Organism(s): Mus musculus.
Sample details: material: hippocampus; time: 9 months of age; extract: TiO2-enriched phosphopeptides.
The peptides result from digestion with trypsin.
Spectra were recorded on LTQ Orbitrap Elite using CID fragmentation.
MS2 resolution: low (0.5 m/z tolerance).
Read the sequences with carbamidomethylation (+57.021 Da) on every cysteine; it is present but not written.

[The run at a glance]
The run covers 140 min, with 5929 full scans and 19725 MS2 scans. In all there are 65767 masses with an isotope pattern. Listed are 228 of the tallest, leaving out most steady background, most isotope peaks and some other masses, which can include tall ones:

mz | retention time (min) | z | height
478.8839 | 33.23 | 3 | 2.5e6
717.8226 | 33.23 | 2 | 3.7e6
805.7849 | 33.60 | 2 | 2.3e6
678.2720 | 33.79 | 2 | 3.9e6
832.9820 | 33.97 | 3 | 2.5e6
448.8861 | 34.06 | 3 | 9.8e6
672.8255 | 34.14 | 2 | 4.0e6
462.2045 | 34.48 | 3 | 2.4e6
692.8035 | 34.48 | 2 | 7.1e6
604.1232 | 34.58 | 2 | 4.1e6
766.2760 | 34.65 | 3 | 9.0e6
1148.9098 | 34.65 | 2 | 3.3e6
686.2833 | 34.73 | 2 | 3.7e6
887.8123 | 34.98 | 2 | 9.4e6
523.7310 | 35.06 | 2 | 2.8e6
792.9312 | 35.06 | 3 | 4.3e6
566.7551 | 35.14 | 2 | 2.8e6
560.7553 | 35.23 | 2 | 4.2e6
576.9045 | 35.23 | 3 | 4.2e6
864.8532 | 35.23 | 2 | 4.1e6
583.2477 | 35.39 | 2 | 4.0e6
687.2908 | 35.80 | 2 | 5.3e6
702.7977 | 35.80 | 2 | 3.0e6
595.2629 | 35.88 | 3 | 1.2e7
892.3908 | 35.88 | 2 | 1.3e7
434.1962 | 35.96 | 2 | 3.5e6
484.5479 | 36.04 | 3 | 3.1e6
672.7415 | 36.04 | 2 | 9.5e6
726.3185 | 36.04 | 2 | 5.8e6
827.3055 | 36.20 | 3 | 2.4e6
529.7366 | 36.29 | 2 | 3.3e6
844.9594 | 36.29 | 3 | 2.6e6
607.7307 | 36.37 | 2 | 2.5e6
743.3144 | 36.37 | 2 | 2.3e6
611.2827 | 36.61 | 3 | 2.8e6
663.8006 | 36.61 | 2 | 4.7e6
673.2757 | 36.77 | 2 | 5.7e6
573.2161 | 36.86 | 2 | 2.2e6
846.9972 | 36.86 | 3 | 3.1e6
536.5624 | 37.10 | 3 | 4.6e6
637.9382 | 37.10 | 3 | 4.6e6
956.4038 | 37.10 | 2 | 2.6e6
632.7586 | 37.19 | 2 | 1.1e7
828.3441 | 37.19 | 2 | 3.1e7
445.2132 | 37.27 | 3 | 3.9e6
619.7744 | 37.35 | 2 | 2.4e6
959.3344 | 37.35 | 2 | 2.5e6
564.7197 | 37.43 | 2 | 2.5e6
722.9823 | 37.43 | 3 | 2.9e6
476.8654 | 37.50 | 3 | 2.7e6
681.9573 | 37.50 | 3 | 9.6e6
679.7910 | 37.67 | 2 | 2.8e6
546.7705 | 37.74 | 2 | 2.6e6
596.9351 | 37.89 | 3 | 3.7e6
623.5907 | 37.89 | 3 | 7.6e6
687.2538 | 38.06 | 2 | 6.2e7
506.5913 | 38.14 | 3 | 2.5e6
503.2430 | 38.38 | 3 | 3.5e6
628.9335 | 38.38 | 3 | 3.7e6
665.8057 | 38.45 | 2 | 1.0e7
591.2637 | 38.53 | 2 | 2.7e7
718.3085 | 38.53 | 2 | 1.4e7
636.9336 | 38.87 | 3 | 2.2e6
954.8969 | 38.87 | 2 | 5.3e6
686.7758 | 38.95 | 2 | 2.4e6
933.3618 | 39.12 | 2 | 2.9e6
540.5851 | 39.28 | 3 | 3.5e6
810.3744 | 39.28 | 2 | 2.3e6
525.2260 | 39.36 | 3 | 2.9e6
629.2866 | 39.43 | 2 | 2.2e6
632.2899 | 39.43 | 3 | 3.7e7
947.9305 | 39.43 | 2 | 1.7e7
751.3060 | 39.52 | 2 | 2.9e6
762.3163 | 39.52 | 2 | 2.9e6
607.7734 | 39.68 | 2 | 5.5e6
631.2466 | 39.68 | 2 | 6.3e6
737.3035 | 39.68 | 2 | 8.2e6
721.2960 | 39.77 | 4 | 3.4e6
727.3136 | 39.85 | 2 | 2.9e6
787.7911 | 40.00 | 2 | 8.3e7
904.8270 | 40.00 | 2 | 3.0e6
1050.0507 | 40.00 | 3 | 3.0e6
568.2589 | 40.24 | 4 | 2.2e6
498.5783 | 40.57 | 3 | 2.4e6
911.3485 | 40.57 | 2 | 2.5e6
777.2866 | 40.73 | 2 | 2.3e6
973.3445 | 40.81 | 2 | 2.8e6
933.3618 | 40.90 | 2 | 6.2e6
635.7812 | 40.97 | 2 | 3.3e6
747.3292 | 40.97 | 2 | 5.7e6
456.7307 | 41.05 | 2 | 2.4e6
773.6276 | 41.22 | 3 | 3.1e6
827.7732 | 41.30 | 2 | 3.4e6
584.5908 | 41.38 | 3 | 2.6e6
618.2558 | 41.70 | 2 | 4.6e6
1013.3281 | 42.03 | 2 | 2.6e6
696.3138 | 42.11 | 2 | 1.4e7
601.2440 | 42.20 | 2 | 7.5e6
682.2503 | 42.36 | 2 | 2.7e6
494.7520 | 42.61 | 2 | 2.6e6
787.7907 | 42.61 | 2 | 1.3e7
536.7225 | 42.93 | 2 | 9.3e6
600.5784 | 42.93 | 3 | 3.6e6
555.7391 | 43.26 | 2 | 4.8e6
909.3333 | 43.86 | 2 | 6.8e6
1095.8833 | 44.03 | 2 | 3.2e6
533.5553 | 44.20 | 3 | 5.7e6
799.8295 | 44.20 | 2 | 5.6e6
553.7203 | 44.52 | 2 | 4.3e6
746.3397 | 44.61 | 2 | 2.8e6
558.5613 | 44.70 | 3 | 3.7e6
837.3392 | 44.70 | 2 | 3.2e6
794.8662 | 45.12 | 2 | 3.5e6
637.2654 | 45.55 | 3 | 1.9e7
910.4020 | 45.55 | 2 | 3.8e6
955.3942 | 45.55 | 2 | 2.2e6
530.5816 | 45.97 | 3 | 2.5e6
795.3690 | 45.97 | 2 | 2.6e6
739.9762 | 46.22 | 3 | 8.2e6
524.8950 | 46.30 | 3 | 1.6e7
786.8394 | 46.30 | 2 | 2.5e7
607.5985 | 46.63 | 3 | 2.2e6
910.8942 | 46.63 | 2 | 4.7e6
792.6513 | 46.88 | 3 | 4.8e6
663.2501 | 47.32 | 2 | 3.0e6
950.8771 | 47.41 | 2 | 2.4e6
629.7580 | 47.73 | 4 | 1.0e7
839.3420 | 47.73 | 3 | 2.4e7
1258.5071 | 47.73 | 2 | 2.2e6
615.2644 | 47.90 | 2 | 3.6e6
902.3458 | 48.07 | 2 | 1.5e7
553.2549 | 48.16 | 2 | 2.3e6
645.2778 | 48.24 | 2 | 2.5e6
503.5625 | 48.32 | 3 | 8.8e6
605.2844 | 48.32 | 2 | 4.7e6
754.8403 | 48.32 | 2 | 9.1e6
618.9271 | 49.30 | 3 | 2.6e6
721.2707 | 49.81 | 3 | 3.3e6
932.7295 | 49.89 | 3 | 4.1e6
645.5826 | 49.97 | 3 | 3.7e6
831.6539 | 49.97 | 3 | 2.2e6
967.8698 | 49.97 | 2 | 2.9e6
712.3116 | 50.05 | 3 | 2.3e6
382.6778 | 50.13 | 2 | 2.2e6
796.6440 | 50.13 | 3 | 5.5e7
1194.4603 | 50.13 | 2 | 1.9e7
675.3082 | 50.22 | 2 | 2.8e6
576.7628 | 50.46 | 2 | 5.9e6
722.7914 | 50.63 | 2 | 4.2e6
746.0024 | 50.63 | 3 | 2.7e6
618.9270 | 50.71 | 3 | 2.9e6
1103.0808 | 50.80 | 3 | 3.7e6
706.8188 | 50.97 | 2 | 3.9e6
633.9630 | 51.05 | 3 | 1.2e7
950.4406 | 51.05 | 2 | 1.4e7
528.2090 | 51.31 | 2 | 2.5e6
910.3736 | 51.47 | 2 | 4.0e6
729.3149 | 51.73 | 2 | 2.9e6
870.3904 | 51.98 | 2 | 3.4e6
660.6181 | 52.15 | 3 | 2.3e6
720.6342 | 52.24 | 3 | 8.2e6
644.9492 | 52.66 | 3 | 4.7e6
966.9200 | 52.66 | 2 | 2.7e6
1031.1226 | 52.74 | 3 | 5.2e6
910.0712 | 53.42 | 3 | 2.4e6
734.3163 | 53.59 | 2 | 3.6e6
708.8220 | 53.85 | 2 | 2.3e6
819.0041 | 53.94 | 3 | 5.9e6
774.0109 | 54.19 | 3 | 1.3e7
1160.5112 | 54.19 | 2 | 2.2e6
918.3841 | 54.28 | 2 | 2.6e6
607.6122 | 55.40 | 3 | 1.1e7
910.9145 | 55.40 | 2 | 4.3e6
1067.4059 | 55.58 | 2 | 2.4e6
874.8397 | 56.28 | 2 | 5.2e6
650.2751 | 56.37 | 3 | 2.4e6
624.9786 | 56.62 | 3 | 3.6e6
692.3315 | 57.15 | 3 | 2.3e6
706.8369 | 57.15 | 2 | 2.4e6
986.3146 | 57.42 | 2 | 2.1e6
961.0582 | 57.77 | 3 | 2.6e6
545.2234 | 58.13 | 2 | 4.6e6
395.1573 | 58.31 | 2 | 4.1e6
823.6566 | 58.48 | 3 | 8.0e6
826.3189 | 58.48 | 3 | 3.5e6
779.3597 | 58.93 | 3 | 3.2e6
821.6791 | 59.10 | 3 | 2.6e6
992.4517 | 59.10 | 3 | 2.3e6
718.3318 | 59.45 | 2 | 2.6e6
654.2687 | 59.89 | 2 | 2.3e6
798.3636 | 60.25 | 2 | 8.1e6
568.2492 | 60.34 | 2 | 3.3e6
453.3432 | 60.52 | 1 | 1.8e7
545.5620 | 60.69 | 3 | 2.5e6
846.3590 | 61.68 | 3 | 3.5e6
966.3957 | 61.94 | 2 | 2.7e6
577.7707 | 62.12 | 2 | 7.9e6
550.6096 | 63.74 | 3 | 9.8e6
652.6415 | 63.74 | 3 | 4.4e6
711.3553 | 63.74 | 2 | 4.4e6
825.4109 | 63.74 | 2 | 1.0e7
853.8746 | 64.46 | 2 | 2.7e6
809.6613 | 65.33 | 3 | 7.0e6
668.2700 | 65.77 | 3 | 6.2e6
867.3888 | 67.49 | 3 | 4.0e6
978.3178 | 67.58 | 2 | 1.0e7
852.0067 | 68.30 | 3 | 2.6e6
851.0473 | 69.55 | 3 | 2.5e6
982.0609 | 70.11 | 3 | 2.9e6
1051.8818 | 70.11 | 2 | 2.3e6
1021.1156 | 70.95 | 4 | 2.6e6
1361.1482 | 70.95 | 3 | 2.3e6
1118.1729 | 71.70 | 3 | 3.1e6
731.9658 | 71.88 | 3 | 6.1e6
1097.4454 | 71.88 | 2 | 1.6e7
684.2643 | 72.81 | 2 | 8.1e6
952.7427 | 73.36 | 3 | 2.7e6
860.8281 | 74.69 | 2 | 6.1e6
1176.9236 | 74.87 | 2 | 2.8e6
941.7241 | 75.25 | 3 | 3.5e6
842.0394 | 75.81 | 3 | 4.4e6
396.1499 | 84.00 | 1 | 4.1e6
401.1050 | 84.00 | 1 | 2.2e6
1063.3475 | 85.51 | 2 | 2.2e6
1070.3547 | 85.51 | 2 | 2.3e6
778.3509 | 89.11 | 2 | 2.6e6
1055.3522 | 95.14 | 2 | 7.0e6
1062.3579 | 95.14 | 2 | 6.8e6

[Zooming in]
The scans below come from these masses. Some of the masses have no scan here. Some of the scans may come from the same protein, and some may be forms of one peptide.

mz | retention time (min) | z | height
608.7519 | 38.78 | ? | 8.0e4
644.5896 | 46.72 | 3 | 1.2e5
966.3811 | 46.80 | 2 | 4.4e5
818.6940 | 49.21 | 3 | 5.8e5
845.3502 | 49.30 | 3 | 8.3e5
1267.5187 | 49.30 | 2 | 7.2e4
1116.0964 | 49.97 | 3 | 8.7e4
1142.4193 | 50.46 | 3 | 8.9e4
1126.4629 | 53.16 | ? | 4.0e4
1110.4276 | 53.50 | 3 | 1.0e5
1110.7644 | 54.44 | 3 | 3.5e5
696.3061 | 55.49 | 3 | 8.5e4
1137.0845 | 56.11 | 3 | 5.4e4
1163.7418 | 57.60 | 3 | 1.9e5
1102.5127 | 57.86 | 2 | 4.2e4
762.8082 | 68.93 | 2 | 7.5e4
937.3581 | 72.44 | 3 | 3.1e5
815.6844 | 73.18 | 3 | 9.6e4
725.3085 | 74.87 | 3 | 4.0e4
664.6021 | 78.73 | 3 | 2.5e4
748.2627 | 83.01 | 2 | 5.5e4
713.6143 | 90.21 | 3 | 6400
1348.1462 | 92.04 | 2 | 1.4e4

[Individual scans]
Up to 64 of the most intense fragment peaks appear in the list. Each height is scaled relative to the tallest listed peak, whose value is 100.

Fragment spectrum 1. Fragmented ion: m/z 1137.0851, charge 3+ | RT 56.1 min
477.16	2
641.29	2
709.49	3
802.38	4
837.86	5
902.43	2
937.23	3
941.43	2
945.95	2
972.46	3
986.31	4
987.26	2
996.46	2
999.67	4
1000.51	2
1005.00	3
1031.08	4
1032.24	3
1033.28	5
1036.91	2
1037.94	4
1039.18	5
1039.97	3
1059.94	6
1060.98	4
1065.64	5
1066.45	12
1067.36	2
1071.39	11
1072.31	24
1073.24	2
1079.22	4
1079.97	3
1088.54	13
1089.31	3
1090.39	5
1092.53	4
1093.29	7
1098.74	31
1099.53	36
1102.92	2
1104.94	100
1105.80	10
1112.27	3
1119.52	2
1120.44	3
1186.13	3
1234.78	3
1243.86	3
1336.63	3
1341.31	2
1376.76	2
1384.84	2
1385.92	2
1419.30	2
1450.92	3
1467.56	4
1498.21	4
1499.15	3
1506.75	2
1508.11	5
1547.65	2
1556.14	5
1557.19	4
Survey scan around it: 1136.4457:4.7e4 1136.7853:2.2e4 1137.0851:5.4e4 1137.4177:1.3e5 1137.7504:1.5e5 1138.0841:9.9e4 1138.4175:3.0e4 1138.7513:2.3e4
Interpreted peaks: y4 at 477.16, y15++ at 837.86, y17++ at 945.95, y28+++ at 1071.39, b6 at 641.29, b9 at 941.43, y21-H3PO4++ at 1186.13, b10-H2O at 1090.39
Rank 1: TPTPLMANDS[Phospho]T[Phospho]ETSEAGEEEEDHEGDSENK
Est. probability: 0.40
Competing matches: TPTPLMANDS[Phospho]TETS[Phospho]EAGEEEEDHEGDSENK, probability 0.20; TPTPLMANDS[Phospho]TET[Phospho]SEAGEEEEDHEGDSENK, probability 0.15

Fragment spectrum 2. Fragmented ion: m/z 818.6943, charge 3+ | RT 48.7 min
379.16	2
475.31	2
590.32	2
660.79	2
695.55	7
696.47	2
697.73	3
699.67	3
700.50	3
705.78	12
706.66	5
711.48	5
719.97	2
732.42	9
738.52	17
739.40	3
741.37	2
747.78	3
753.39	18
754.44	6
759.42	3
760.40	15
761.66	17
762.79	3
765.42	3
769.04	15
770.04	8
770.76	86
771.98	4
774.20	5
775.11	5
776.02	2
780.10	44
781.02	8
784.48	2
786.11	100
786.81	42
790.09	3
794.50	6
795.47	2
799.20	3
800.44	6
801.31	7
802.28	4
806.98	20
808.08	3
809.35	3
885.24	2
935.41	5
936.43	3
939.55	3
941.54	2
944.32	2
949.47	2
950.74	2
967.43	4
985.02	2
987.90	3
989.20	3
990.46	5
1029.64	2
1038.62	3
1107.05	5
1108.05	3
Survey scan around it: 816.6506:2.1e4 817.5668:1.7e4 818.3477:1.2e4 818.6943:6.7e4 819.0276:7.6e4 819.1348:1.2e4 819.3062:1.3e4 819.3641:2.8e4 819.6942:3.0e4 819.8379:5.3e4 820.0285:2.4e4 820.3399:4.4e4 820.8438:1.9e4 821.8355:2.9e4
Interpreted peaks: y4 at 475.31, y5 at 590.32, y8 at 967.43, y13++ at 760.40, y19++ at 1038.62, y20++ at 1107.05, y20+++ at 738.52, b3 at 379.16, b9 at 935.41, y8-H2O at 949.47, y14-H3PO4++ at 769.04, b14-H3PO4++ at 695.55, b18-H3PO4++ at 941.54, b19-H3PO4++ at 985.02, precursor-H3PO4+++ at 786.11, b9 isotope at 936.43
Rank 1: LQHTGPADDGATRS[Phospho]PS[Phospho]IDSIQK
Est. probability: 0.90

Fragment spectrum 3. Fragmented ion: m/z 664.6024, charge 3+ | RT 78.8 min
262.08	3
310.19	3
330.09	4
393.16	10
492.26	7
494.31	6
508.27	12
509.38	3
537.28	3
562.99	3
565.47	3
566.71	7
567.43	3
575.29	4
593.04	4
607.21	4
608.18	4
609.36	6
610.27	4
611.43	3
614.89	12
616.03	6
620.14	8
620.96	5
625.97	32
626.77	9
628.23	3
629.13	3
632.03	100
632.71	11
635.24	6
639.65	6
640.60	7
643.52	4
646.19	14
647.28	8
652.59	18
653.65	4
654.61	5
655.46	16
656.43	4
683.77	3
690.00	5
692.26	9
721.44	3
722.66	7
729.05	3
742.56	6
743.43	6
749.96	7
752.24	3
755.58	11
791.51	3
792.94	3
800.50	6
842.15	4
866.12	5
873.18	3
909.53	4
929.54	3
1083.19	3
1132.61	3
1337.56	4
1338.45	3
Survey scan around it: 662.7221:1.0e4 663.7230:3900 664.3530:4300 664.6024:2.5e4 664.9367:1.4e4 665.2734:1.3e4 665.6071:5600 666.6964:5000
Interpreted peaks: y2 at 262.08, y3 at 393.16, y4 at 508.27, y5 at 655.46, y11++ at 692.26, y12++ at 749.96, b3 at 310.19, b5 at 494.31, b6 at 609.36, b12 at 1337.56, b14++ at 800.50, b16++ at 909.53, y10-H2O++ at 632.71, y14-H3PO4++ at 792.94, precursor-H3PO4+++ at 632.03, y4 isotope at 509.38, y5 isotope at 656.43, b12 isotope at 1338.45
Rank 1: PLVALDTDS[Phospho]DDDFDMSR
Est. probability: 0.65
Competing matches: PLVALDT[Phospho]DSDDDFDMSR, probability 0.35

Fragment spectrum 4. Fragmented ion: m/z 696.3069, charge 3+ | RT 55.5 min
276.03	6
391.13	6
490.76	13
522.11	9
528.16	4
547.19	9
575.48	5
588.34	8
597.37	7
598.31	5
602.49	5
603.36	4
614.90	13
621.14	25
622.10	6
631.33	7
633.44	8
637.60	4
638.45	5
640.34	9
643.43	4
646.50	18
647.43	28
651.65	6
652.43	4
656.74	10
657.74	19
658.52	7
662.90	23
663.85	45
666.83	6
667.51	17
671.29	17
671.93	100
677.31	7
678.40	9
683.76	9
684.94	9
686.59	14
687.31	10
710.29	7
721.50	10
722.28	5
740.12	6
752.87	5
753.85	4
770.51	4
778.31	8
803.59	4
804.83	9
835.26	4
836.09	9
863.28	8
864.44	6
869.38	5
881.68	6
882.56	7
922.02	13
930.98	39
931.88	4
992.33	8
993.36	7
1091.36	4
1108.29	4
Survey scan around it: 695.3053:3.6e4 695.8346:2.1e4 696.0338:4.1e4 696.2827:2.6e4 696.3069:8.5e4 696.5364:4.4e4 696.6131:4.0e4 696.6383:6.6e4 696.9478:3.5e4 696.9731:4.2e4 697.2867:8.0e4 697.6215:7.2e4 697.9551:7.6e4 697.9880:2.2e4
Interpreted peaks: y2 at 276.03, y5 at 547.19, y16++ at 930.98, b6 at 710.29, b15++ at 863.28, y7-H3PO4 at 687.31, y8-NH3 at 869.38, y12-H3PO4++ at 640.34, b12-H3PO4++ at 686.59, b14-H3PO4++ at 770.51, b17-H3PO4++ or y16-H2O++ at 922.02, precursor-H3PO4+++ at 663.85
Rank 1: IIPQEELNS[Phospho]PTS[Phospho]APSSEK
Est. probability: 0.65
Competing matches: IIPQEELNS[Phospho]PT[Phospho]SAPSSEK, probability 0.10; IIPQEELNS[Phospho]PTSAPS[Phospho]SEK, probability 0.10; IIPQEELNS[Phospho]PTSAPSS[Phospho]EK, probability 0.05

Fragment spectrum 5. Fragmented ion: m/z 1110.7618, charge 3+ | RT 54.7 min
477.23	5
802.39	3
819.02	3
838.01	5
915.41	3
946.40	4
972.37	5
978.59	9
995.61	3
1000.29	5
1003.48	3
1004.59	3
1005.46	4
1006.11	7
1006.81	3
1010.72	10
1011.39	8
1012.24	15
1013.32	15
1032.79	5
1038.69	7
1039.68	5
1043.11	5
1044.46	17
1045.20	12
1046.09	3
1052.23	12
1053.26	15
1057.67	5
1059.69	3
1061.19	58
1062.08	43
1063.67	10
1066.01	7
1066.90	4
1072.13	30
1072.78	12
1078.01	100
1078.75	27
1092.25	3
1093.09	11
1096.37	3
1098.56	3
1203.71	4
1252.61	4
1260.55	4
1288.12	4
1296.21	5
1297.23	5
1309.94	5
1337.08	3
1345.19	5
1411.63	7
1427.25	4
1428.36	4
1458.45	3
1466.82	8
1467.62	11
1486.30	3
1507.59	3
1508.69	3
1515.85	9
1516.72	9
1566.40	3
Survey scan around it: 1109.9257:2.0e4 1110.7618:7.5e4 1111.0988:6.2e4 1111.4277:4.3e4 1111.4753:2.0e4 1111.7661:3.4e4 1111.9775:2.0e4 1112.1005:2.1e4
Interpreted peaks: y4 at 477.23, y8 at 915.41, y15++ at 838.01, y19++ at 1061.19, y22++ at 1252.61, y24++ at 1345.19, y26+++ at 978.59, y27++ at 1515.85, y27+++ at 1010.72, b26++ at 1427.25, y9-NH3 at 1013.32, y22-H3PO4++ at 1203.71, y23-H3PO4++ at 1260.55, y24-H3PO4++ at 1296.21, b28-H3PO4++ at 1486.30, y28+++ or y29-H3PO4+++ at 1044.46, y19-H2O++ or y19-NH3++ at 1052.23, precursor-H3PO4+++ at 1078.01
Rank 1: TPTPLMANDS[Phospho]TETSEAGEEEEDHEGDSENK as its M+1 isotope
Est. probability: 0.30
Competing matches: TPTPLMANDSTETS[Phospho]EAGEEEEDHEGDSENK as its M+1 isotope, probability 0.25; TPTPLMANDSTET[Phospho]SEAGEEEEDHEGDSENK as its M+1 isotope, probability 0.15; TPTPLMANDST[Phospho]ETSEAGEEEEDHEGDSENK as its M+1 isotope, probability 0.15

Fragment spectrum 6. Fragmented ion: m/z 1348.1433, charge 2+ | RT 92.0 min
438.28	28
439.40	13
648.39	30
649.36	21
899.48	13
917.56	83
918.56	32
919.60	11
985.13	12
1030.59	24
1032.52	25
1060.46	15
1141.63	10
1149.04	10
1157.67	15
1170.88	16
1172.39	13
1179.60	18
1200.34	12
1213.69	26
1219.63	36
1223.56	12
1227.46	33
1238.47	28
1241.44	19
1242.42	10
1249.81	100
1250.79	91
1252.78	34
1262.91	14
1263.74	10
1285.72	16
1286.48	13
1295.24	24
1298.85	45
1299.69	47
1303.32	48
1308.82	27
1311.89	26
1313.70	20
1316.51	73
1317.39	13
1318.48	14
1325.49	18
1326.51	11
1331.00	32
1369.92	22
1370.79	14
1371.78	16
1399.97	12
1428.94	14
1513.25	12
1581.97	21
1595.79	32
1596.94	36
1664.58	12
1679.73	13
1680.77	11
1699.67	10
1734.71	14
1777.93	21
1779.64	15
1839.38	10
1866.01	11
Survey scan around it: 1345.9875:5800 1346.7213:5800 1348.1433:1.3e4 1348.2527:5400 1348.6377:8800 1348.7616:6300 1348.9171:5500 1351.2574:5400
Interpreted peaks: y4 at 438.28, y6 at 648.39, y9 at 917.56, y10 at 1030.59, y13 at 1369.92, y15 at 1595.79, y21++ at 1157.67, b12 at 1325.49, b15 at 1664.58, y9-H2O at 899.48, y23-H3PO4++ at 1213.69, b12-H3PO4 at 1227.46, b16-H3PO4 at 1679.73, precursor-H3PO4++ at 1298.85, y9 isotope at 918.56, b12 isotope at 1326.51, y13 isotope at 1370.79, y15 isotope at 1596.94, b16-H3PO4 isotope at 1680.77
Rank 1: GIPLPTGDT[Phospho]S[Phospho]PEPELLPGDPLPPPK as its M+1 isotope
Est. probability: 0.50
Competing matches: GIPLPT[Phospho]GDTS[Phospho]PEPELLPGDPLPPPK as its M+1 isotope, probability 0.30; GIPLPT[Phospho]GDT[Phospho]SPEPELLPGDPLPPPK as its M+1 isotope, probability 0.05

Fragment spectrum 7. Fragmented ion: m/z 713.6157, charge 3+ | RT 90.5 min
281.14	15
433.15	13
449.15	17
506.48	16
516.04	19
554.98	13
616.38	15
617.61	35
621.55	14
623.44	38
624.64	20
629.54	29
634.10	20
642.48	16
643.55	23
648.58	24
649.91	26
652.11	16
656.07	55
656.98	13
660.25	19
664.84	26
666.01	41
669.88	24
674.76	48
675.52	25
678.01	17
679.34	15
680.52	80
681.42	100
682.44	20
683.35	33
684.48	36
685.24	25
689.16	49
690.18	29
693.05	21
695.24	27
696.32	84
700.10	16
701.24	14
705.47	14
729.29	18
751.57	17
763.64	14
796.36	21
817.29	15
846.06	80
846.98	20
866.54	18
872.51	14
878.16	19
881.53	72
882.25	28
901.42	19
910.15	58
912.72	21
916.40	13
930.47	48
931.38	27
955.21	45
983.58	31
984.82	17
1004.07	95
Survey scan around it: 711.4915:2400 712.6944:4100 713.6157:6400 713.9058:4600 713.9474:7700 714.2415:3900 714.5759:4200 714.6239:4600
Interpreted peaks: y7 at 683.35, y8 at 796.36, y13++ at 695.24, y15++ at 817.29, y16++ at 846.06, y17++ at 881.53, y18++ at 910.15, y19++ at 983.58, b4 at 449.15, b14-H3PO4++ at 763.64, precursor-H3PO4+++ at 681.42
Rank 1: [Acetyl]-MFGAGDEDDTDFLS[Phospho]PSGGAK
Est. probability: 0.90
Competing matches: [Acetyl]-MFGAGDEDDTDFLSPS[Phospho]GGAK, probability 0.05

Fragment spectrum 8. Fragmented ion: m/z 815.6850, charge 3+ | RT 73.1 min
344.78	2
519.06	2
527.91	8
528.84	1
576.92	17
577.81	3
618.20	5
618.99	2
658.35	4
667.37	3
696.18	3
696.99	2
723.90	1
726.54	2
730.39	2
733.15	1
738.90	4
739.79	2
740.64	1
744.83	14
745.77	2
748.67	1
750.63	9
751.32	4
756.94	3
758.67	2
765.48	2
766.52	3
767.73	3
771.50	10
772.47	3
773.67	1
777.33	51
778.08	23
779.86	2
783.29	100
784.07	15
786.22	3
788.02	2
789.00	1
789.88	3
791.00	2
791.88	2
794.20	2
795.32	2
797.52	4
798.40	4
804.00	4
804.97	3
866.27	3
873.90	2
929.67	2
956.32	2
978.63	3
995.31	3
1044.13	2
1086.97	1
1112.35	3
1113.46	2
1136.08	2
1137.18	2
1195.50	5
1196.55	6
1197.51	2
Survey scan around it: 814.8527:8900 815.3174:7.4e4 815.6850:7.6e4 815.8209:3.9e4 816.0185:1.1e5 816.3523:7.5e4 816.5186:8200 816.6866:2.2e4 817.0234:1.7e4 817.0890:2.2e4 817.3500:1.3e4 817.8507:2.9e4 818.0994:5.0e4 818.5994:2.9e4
Interpreted peaks: y9++ at 576.92, y10++ at 667.37, y12++ at 797.52, y18+++ at 777.33, b9 at 1112.35, b18++ at 1136.08, y9-H3PO4++ at 527.91, y10-H3PO4++ at 618.20, b10-H3PO4 at 1195.50, y18-H3PO4+++ or b12++ at 744.83, y6-H2O or y18-H2O+++ at 771.50, precursor-H3PO4+++ at 783.29, b9 isotope at 1113.46
Rank 1: DGWNQNHFIT[Phospho]PVS[Phospho]TLERDR
Est. probability: 0.65
Competing matches: DGWNQNHFIT[Phospho]PVST[Phospho]LERDR, probability 0.35

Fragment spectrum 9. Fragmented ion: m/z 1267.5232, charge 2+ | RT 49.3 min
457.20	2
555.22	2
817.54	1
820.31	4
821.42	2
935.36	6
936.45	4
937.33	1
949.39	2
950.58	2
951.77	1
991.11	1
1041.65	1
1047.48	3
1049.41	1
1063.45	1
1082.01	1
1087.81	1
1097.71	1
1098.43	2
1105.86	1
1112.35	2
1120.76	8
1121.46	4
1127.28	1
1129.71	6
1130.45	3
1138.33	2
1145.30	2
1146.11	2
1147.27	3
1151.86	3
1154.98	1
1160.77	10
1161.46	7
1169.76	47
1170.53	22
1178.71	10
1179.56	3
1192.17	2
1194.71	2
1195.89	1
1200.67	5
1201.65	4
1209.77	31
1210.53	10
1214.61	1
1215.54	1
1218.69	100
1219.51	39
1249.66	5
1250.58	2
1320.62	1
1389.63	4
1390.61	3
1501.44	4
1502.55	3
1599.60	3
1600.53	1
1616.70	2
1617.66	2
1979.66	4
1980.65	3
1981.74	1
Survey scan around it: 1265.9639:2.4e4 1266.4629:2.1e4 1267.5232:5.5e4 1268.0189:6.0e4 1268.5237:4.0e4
Against scan 2, the neutral mass is about 79.97 Da heavier. Shared peaks include scan 2's b9. Shifted by that mass: scan 2's y4 to 555.22, y8 to 1047.48.
Interpreted peaks: y4 at 555.22, y8 at 1047.48, y13 at 1599.60, b8 at 820.31, b9 at 935.36, b11 at 1063.45, b13 at 1320.62, b20++ at 1130.45, y4-H3PO4 at 457.20, y8-H3PO4 at 949.39, y13-H3PO4 at 1501.44, y14-H3PO4 at 1616.70, b14-H3PO4 at 1389.63, precursor-H3PO4++ at 1218.69, b8 isotope at 821.42, b9 isotope at 936.45, b14-H3PO4 isotope at 1390.61, y13-H3PO4 isotope at 1502.55, y13 isotope at 1600.53, y14-H3PO4 isotope at 1617.66
Rank 1: LQHTGPADDGATRS[Phospho]PS[Phospho]IDS[Phospho]IQK
Est. probability: 0.95

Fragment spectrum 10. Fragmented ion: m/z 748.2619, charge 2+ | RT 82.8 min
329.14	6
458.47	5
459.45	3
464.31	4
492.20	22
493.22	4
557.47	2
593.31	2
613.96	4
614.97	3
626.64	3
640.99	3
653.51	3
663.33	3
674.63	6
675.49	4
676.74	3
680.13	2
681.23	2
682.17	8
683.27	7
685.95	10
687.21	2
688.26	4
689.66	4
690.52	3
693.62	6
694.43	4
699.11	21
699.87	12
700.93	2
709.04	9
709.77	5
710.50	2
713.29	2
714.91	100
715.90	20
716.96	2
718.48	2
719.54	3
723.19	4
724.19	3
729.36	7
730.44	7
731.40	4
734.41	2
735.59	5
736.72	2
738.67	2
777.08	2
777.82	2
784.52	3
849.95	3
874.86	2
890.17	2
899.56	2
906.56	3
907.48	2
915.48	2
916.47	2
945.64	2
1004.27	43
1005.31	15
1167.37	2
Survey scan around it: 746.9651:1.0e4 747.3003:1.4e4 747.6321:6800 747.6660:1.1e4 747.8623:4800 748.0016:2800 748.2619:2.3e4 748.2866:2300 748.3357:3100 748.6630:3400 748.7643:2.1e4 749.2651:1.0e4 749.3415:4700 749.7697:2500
Interpreted peaks: y8 at 1004.27, y9 at 1167.37, b3 at 329.14, b4 at 492.20, precursor-H3PO4++ at 699.11, b4 isotope at 493.22, y8 isotope at 1005.31
Rank 1: AEQYPGS[Phospho]PDS[Phospho]WV
Est. probability: 0.90

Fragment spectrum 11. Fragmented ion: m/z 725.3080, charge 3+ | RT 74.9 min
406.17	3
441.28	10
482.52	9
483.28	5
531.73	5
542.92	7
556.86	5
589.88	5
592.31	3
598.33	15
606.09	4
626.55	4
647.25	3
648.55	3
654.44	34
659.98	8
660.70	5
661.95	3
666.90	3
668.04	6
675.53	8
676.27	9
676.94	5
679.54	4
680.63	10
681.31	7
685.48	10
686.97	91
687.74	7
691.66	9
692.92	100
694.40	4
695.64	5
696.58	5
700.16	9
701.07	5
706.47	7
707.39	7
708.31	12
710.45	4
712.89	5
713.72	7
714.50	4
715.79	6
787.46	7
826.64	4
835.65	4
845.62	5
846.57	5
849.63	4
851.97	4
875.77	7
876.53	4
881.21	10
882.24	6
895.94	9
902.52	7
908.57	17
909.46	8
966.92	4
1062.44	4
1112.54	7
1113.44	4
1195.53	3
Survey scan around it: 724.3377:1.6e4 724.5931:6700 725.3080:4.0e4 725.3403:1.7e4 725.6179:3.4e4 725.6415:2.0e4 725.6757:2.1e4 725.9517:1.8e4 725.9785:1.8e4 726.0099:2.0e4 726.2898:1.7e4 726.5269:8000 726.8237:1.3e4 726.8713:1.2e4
Interpreted peaks: y5 at 685.48, y7 at 881.21, y7++ at 441.28, y8 at 1062.44, y8++ at 531.73, y12++ at 787.46, y14++ at 908.57, b9 at 1112.54, b9++ at 556.86, y16-H3PO4+++ at 654.44, b10-H3PO4 at 1195.53, b10-H3PO4++ at 598.33, b12-H3PO4++ at 696.58, b11-H2O++ or y16+++ at 686.97, precursor-H3PO4+++ at 692.92, y7 isotope at 882.24, b9 isotope at 1113.44
Rank 1: DGWNQNHFIT[Phospho]PVS[Phospho]TLER
Est. probability: 0.55
Competing matches: DGWNQNHFIT[Phospho]PVST[Phospho]LER, probability 0.35

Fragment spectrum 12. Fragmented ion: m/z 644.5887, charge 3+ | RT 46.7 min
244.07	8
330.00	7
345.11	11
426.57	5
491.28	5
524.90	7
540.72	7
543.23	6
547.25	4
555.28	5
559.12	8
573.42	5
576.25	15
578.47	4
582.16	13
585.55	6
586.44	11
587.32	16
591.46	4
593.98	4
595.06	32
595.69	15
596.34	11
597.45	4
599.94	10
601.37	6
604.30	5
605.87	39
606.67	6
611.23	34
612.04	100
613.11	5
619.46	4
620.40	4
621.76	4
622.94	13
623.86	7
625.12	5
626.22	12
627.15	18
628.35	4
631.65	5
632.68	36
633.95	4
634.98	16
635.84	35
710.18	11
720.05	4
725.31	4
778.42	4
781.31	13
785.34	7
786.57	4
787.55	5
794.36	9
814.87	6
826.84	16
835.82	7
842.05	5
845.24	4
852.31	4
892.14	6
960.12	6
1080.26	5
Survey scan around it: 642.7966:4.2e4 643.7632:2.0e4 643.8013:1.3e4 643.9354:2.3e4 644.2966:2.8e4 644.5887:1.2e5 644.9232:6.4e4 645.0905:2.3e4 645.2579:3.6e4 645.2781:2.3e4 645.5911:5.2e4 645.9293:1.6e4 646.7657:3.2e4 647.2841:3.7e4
Interpreted peaks: y2 at 244.07, y3 at 345.11, y5 at 543.23, y6 at 710.18, y7 at 781.31, y8 at 852.31, y9++ at 491.28, y11++ at 604.30, b9 at 1080.26, b9++ at 540.72, b10++ at 576.25, b14++ at 794.36, y11-H3PO4++ at 555.28, b6-H3PO4 at 627.15, a3 at 330.00, y11-NH3++ or y11-H2O++ at 595.69, precursor-H3PO4+++ at 612.04, b6-H3PO4 isotope at 628.35
Rank 1: EEVAS[Phospho]EPEEAAS[Phospho]PTTPK
Est. probability: 0.85
Competing matches: EEVAS[Phospho]EPEEAASPT[Phospho]TPK, probability 0.05; EEVAS[Phospho]EPEEAASPTT[Phospho]PK, probability 0.05

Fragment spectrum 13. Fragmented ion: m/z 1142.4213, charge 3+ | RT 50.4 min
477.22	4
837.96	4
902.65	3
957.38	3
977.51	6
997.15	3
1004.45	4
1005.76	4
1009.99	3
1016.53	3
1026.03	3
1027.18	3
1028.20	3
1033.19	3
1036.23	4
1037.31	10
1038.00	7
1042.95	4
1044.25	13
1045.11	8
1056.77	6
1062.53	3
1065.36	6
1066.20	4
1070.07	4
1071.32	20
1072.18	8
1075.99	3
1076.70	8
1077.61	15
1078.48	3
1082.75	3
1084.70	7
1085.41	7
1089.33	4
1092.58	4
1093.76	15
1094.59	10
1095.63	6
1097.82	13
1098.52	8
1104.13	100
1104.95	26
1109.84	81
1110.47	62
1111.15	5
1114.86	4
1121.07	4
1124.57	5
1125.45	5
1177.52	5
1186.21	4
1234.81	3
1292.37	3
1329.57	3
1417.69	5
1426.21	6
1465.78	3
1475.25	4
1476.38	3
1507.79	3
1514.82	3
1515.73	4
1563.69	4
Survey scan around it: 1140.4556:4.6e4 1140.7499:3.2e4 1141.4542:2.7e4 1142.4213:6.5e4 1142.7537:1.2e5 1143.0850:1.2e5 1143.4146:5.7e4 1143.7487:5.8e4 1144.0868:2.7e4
Interpreted peaks: y4 at 477.22, y15++ at 837.96, y21++ at 1234.81, y22++ at 1292.37, y27++ at 1563.69, b9 at 957.38, b10 at 1124.57, b26++ at 1475.25, b26-H3PO4++ at 1426.21, precursor-H3PO4+++ at 1109.84
Rank 1: TPTPLM[Oxidation]ANDS[Phospho]TETS[Phospho]EAGEEEEDHEGDSENK
Est. probability: 0.25
Competing matches: TPTPLM[Oxidation]ANDS[Phospho]TET[Phospho]SEAGEEEEDHEGDSENK, probability 0.15; TPTPLM[Oxidation]ANDSTET[Phospho]S[Phospho]EAGEEEEDHEGDSENK, probability 0.15; TPTPLM[Oxidation]ANDST[Phospho]ETS[Phospho]EAGEEEEDHEGDSENK, probability 0.10

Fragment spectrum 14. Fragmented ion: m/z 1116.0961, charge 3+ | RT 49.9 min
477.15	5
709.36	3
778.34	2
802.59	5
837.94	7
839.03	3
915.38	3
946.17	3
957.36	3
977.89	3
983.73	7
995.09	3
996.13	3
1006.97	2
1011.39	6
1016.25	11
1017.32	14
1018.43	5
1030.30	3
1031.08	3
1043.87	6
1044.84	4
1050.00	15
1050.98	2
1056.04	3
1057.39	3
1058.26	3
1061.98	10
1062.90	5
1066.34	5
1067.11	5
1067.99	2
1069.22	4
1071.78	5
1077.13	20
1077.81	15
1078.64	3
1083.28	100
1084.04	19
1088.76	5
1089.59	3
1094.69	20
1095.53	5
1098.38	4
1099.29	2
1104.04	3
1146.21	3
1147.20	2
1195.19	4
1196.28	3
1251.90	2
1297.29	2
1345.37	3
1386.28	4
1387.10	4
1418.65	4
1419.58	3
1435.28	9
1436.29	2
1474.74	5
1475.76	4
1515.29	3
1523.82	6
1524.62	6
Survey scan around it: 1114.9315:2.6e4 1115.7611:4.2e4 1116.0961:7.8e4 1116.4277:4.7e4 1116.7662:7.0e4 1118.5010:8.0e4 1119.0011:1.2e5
Interpreted peaks: y4 at 477.15, y7 at 778.34, y8 at 915.38, y9 at 1030.30, y15++ at 837.94, y25++ at 1418.65, y27+++ at 1016.25, y28+++ at 1050.00, b9 at 957.36, b26++ at 1435.28, y28-H3PO4+++ at 1017.32, b26-H3PO4++ at 1386.28, precursor-H3PO4+++ at 1083.28
Rank 1: TPTPLM[Oxidation]ANDS[Phospho]TETSEAGEEEEDHEGDSENK as its M+1 isotope
Est. probability: 0.60
Competing matches: TPTPLM[Oxidation]ANDST[Phospho]ETSEAGEEEEDHEGDSENK as its M+1 isotope, probability 0.15; TPTPLM[Oxidation]ANDSTETS[Phospho]EAGEEEEDHEGDSENK as its M+1 isotope, probability 0.05

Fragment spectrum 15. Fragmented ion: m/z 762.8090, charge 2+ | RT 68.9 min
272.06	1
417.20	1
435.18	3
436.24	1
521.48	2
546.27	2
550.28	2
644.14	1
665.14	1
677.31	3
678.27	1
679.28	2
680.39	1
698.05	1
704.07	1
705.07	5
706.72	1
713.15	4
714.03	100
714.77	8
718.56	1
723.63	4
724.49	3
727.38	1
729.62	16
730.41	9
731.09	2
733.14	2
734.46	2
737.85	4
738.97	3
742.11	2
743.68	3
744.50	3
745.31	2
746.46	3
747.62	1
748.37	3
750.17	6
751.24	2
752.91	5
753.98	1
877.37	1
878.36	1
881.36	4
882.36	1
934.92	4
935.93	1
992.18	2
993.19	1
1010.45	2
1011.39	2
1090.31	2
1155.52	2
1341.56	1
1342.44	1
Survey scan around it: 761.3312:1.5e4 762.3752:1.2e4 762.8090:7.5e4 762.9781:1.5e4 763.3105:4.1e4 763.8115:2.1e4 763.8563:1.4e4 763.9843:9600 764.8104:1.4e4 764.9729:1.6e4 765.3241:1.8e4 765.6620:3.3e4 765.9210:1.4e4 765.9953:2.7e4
Interpreted peaks: y3 at 435.18, y5 at 679.28, y6 at 750.17, y7 at 881.36, y6-NH3 at 733.14, b4-H3PO4 at 417.20, b5-H3PO4 at 546.27, b6-H3PO4 at 677.31, b7-H3PO4 at 748.37, b8-H3PO4 at 877.37, b10-H3PO4 at 1155.52, precursor-H3PO4++ at 714.03, y3 isotope at 436.24, b6-H3PO4 isotope at 678.27, y5 isotope at 680.39, y6 isotope at 751.24, y7 isotope at 882.36
Rank 1: LS[Phospho]YAEMAEDYPR
Est. probability: 0.99

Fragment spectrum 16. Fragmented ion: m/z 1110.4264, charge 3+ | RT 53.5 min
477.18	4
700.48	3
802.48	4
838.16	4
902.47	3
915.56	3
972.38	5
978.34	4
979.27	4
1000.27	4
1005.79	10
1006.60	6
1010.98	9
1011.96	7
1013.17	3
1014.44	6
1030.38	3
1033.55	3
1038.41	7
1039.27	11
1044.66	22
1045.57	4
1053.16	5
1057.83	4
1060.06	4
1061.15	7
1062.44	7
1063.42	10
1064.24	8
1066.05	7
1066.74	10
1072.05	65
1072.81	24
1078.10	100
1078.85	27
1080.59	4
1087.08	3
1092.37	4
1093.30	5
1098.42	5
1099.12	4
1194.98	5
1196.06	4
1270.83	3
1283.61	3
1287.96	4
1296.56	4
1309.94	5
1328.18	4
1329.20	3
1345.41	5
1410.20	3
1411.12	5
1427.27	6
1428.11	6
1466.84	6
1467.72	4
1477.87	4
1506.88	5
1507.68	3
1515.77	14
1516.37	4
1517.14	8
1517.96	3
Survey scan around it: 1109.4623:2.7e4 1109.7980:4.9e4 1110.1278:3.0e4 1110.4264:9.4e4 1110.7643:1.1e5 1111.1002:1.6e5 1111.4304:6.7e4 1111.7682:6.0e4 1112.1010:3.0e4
Interpreted peaks: y4 at 477.18, y8 at 915.56, y9 at 1030.38, y16++ at 902.47, y19++ at 1061.15, y21++ at 1194.98, y27++ at 1515.77, y27+++ at 1010.98, y28+++ at 1044.66, b26++ at 1427.27, y28-H3PO4++ at 1517.14, precursor-H3PO4+++ at 1078.10
Rank 1: TPTPLMANDS[Phospho]TETSEAGEEEEDHEGDSENK
Est. probability: 0.40
Competing matches: TPTPLMANDSTETS[Phospho]EAGEEEEDHEGDSENK, probability 0.20; TPTPLMANDST[Phospho]ETSEAGEEEEDHEGDSENK, probability 0.15; TPTPLMANDSTET[Phospho]SEAGEEEEDHEGDSENK, probability 0.10

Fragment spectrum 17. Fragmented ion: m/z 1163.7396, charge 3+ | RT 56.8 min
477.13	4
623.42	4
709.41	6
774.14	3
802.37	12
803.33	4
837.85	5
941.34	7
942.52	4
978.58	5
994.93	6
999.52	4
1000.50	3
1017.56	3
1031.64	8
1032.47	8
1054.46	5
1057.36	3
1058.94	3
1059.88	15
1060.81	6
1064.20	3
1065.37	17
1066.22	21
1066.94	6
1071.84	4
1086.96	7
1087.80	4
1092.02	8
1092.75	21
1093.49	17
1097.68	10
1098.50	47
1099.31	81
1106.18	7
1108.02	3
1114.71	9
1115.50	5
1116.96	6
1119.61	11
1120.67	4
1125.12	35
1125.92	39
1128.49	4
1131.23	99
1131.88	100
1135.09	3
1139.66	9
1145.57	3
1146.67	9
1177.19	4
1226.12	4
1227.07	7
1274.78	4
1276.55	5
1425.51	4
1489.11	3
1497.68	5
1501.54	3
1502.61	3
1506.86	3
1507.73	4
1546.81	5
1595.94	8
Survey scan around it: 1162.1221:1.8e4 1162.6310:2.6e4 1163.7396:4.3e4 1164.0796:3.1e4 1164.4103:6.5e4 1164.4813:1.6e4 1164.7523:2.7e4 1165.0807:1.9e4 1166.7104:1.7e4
Interpreted peaks: y4 at 477.13, y12++ at 709.41, y14++ at 802.37, y15++ at 837.85, y29-H2O+++ at 1097.68, b20-H3PO4++ at 1116.96, precursor-H3PO4+++ at 1131.23
Rank 1: T[Phospho]PT[Phospho]PLMANDS[Phospho]TETSEAGEEEEDHEGDSENK
Est. probability: 0.15
Competing matches: TPTPLMANDS[Phospho]TET[Phospho]S[Phospho]EAGEEEEDHEGDSENK, probability 0.10; T[Phospho]PT[Phospho]PLMANDST[Phospho]ETSEAGEEEEDHEGDSENK, probability 0.10; T[Phospho]PT[Phospho]PLMANDSTETS[Phospho]EAGEEEEDHEGDSENK, probability 0.05

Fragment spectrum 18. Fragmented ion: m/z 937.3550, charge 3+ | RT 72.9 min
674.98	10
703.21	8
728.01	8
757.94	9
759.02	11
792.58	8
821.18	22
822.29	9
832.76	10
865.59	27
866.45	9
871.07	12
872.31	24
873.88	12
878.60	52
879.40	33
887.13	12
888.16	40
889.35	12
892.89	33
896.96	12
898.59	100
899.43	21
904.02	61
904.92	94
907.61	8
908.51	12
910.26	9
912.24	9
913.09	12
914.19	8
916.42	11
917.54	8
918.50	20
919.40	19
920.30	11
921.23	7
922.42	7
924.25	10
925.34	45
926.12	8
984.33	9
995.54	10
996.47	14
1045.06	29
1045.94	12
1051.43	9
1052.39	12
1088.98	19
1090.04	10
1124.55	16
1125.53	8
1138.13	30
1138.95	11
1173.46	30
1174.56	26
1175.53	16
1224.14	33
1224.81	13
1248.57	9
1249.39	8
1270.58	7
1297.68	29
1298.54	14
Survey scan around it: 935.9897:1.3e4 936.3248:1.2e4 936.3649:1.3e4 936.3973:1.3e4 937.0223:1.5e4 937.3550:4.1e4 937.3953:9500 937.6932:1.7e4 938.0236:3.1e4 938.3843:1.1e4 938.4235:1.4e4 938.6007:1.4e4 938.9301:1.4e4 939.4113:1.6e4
Interpreted peaks: y14++ at 896.96, y16++ at 1045.06, y17++ at 1138.13, y18++ at 1173.46, y19++ at 1224.14, y20++ at 1297.68, b14++ at 918.50, y10-H2O or y20-H3PO4++ at 1248.57, precursor-H3PO4+++ at 904.02
Rank 1: NTFTAWS[Phospho]EEDS[Phospho]DYEIDDRDVNK as its M+1 isotope
Est. probability: 0.55
Competing matches: NTFTAWSEEDS[Phospho]DY[Phospho]EIDDRDVNK as its M+1 isotope, probability 0.20; NTFTAWS[Phospho]EEDSDY[Phospho]EIDDRDVNK as its M+1 isotope, probability 0.10

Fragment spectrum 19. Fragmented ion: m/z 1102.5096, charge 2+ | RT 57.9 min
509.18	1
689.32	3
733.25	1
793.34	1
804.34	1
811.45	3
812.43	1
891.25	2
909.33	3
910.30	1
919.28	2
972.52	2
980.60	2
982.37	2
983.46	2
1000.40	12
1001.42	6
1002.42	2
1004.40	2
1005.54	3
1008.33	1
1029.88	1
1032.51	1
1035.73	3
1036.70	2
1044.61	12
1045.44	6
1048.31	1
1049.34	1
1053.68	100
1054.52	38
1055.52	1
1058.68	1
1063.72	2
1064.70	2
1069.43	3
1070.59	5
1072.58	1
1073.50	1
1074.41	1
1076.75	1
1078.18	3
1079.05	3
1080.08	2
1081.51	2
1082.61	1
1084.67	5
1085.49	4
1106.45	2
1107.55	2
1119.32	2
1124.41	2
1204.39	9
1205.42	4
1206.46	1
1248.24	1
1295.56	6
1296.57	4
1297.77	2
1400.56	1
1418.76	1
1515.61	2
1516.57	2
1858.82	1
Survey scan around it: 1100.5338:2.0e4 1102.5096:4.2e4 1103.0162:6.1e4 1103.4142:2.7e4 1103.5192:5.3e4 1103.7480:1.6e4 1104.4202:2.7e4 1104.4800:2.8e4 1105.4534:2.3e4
Interpreted peaks: y6 at 689.32, y7 at 804.34, y9 at 1000.40, y12 at 1295.56, b8 at 909.33, b11 at 1204.39, b13 at 1400.56, b14 at 1515.61, b5-H3PO4 at 509.18, b8-H3PO4 at 811.45, b11-H3PO4 at 1106.45, precursor-H3PO4++ at 1053.68, b8-H3PO4 isotope at 812.43, b8 isotope at 910.30, y9 isotope at 1001.42, b11-H3PO4 isotope at 1107.55, b11 isotope at 1205.42, y12 isotope at 1296.57
Rank 1: GREPS[Phospho]SSQPVVPVDVEDQAK
Est. probability: 0.40
Competing matches: GREPSS[Phospho]SQPVVPVDVEDQAK, probability 0.25; GREPSSS[Phospho]QPVVPVDVEDQAK, probability 0.20

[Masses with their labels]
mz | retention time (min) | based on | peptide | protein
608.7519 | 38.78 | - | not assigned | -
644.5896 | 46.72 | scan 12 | EEVAS[Phospho]EPEEAAS[Phospho]PTTPK (site uncertain) | Nop56
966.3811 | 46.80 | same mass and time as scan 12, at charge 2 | EEVAS[Phospho]EPEEAAS[Phospho]PTTPK (site uncertain) | Nop56
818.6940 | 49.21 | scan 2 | LQHTGPADDGATRS[Phospho]PS[Phospho]IDSIQK | Pkp4
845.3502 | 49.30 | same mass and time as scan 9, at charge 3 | LQHTGPADDGATRS[Phospho]PS[Phospho]IDS[Phospho]IQK | Pkp4
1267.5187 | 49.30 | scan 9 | LQHTGPADDGATRS[Phospho]PS[Phospho]IDS[Phospho]IQK | Pkp4
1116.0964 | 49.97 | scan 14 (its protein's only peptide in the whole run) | TPTPLM[Oxidation]ANDS[Phospho]TETSEAGEEEEDHEGDSENK as its M+1 isotope (uncertain) | Vat1l, if the peptide is right (rests on one peptide)
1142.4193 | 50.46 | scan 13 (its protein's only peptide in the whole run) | TPTPLM[Oxidation]ANDS[Phospho]TETS[Phospho]EAGEEEEDHEGDSENK (only a guess) | Vat1l, if the peptide is right (rests on one peptide)
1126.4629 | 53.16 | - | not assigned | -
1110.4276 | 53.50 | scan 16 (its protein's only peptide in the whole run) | TPTPLMANDS[Phospho]TETSEAGEEEEDHEGDSENK (site uncertain) | Vat1l (rests on one peptide)
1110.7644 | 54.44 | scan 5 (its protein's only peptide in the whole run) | TPTPLMANDS[Phospho]TETSEAGEEEEDHEGDSENK as its M+1 isotope (site uncertain) | Vat1l (rests on one peptide)
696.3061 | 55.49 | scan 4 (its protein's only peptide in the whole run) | IIPQEELNS[Phospho]PTS[Phospho]APSSEK (site uncertain) | Magi2 (rests on one peptide)
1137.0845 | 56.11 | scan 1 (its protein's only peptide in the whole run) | TPTPLMANDS[Phospho]T[Phospho]ETSEAGEEEEDHEGDSENK (only a guess) | Vat1l, if the peptide is right (rests on one peptide)
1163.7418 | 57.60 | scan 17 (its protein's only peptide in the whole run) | T[Phospho]PT[Phospho]PLMANDS[Phospho]TETSEAGEEEEDHEGDSENK (only a guess) | Vat1l, if the peptide is right (rests on one peptide)
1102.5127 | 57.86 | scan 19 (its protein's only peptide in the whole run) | GREPS[Phospho]SSQPVVPVDVEDQAK (site uncertain) | Pbxip1 (rests on one peptide)
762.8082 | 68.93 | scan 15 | LS[Phospho]YAEMAEDYPR | Clcn6
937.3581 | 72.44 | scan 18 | NTFTAWS[Phospho]EEDS[Phospho]DYEIDDRDVNK as its M+1 isotope (site uncertain) | Larp1
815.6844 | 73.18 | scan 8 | DGWNQNHFIT[Phospho]PVS[Phospho]TLERDR (site uncertain) | Pkp4
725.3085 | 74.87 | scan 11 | DGWNQNHFIT[Phospho]PVS[Phospho]TLER (site uncertain) | Pkp4
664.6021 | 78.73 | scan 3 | PLVALDTDS[Phospho]DDDFDMSR (site uncertain) | Fam219a
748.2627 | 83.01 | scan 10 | AEQYPGS[Phospho]PDS[Phospho]WV | Pkp4
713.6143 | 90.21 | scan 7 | [Acetyl]-MFGAGDEDDTDFLS[Phospho]PSGGAK (site uncertain) | Fkbp15
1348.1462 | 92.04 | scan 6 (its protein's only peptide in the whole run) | GIPLPTGDT[Phospho]S[Phospho]PEPELLPGDPLPPPK as its M+1 isotope (site uncertain) | Eif3g (rests on one peptide)

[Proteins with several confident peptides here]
- Scans 2, 8, 9, 10 and 11: 4 peptides of Plakophilin-4 (Pkp4, Q68FH0). These scans cover residues 496-517, 1003-1021 and 1179-1190 of its 1190 residues.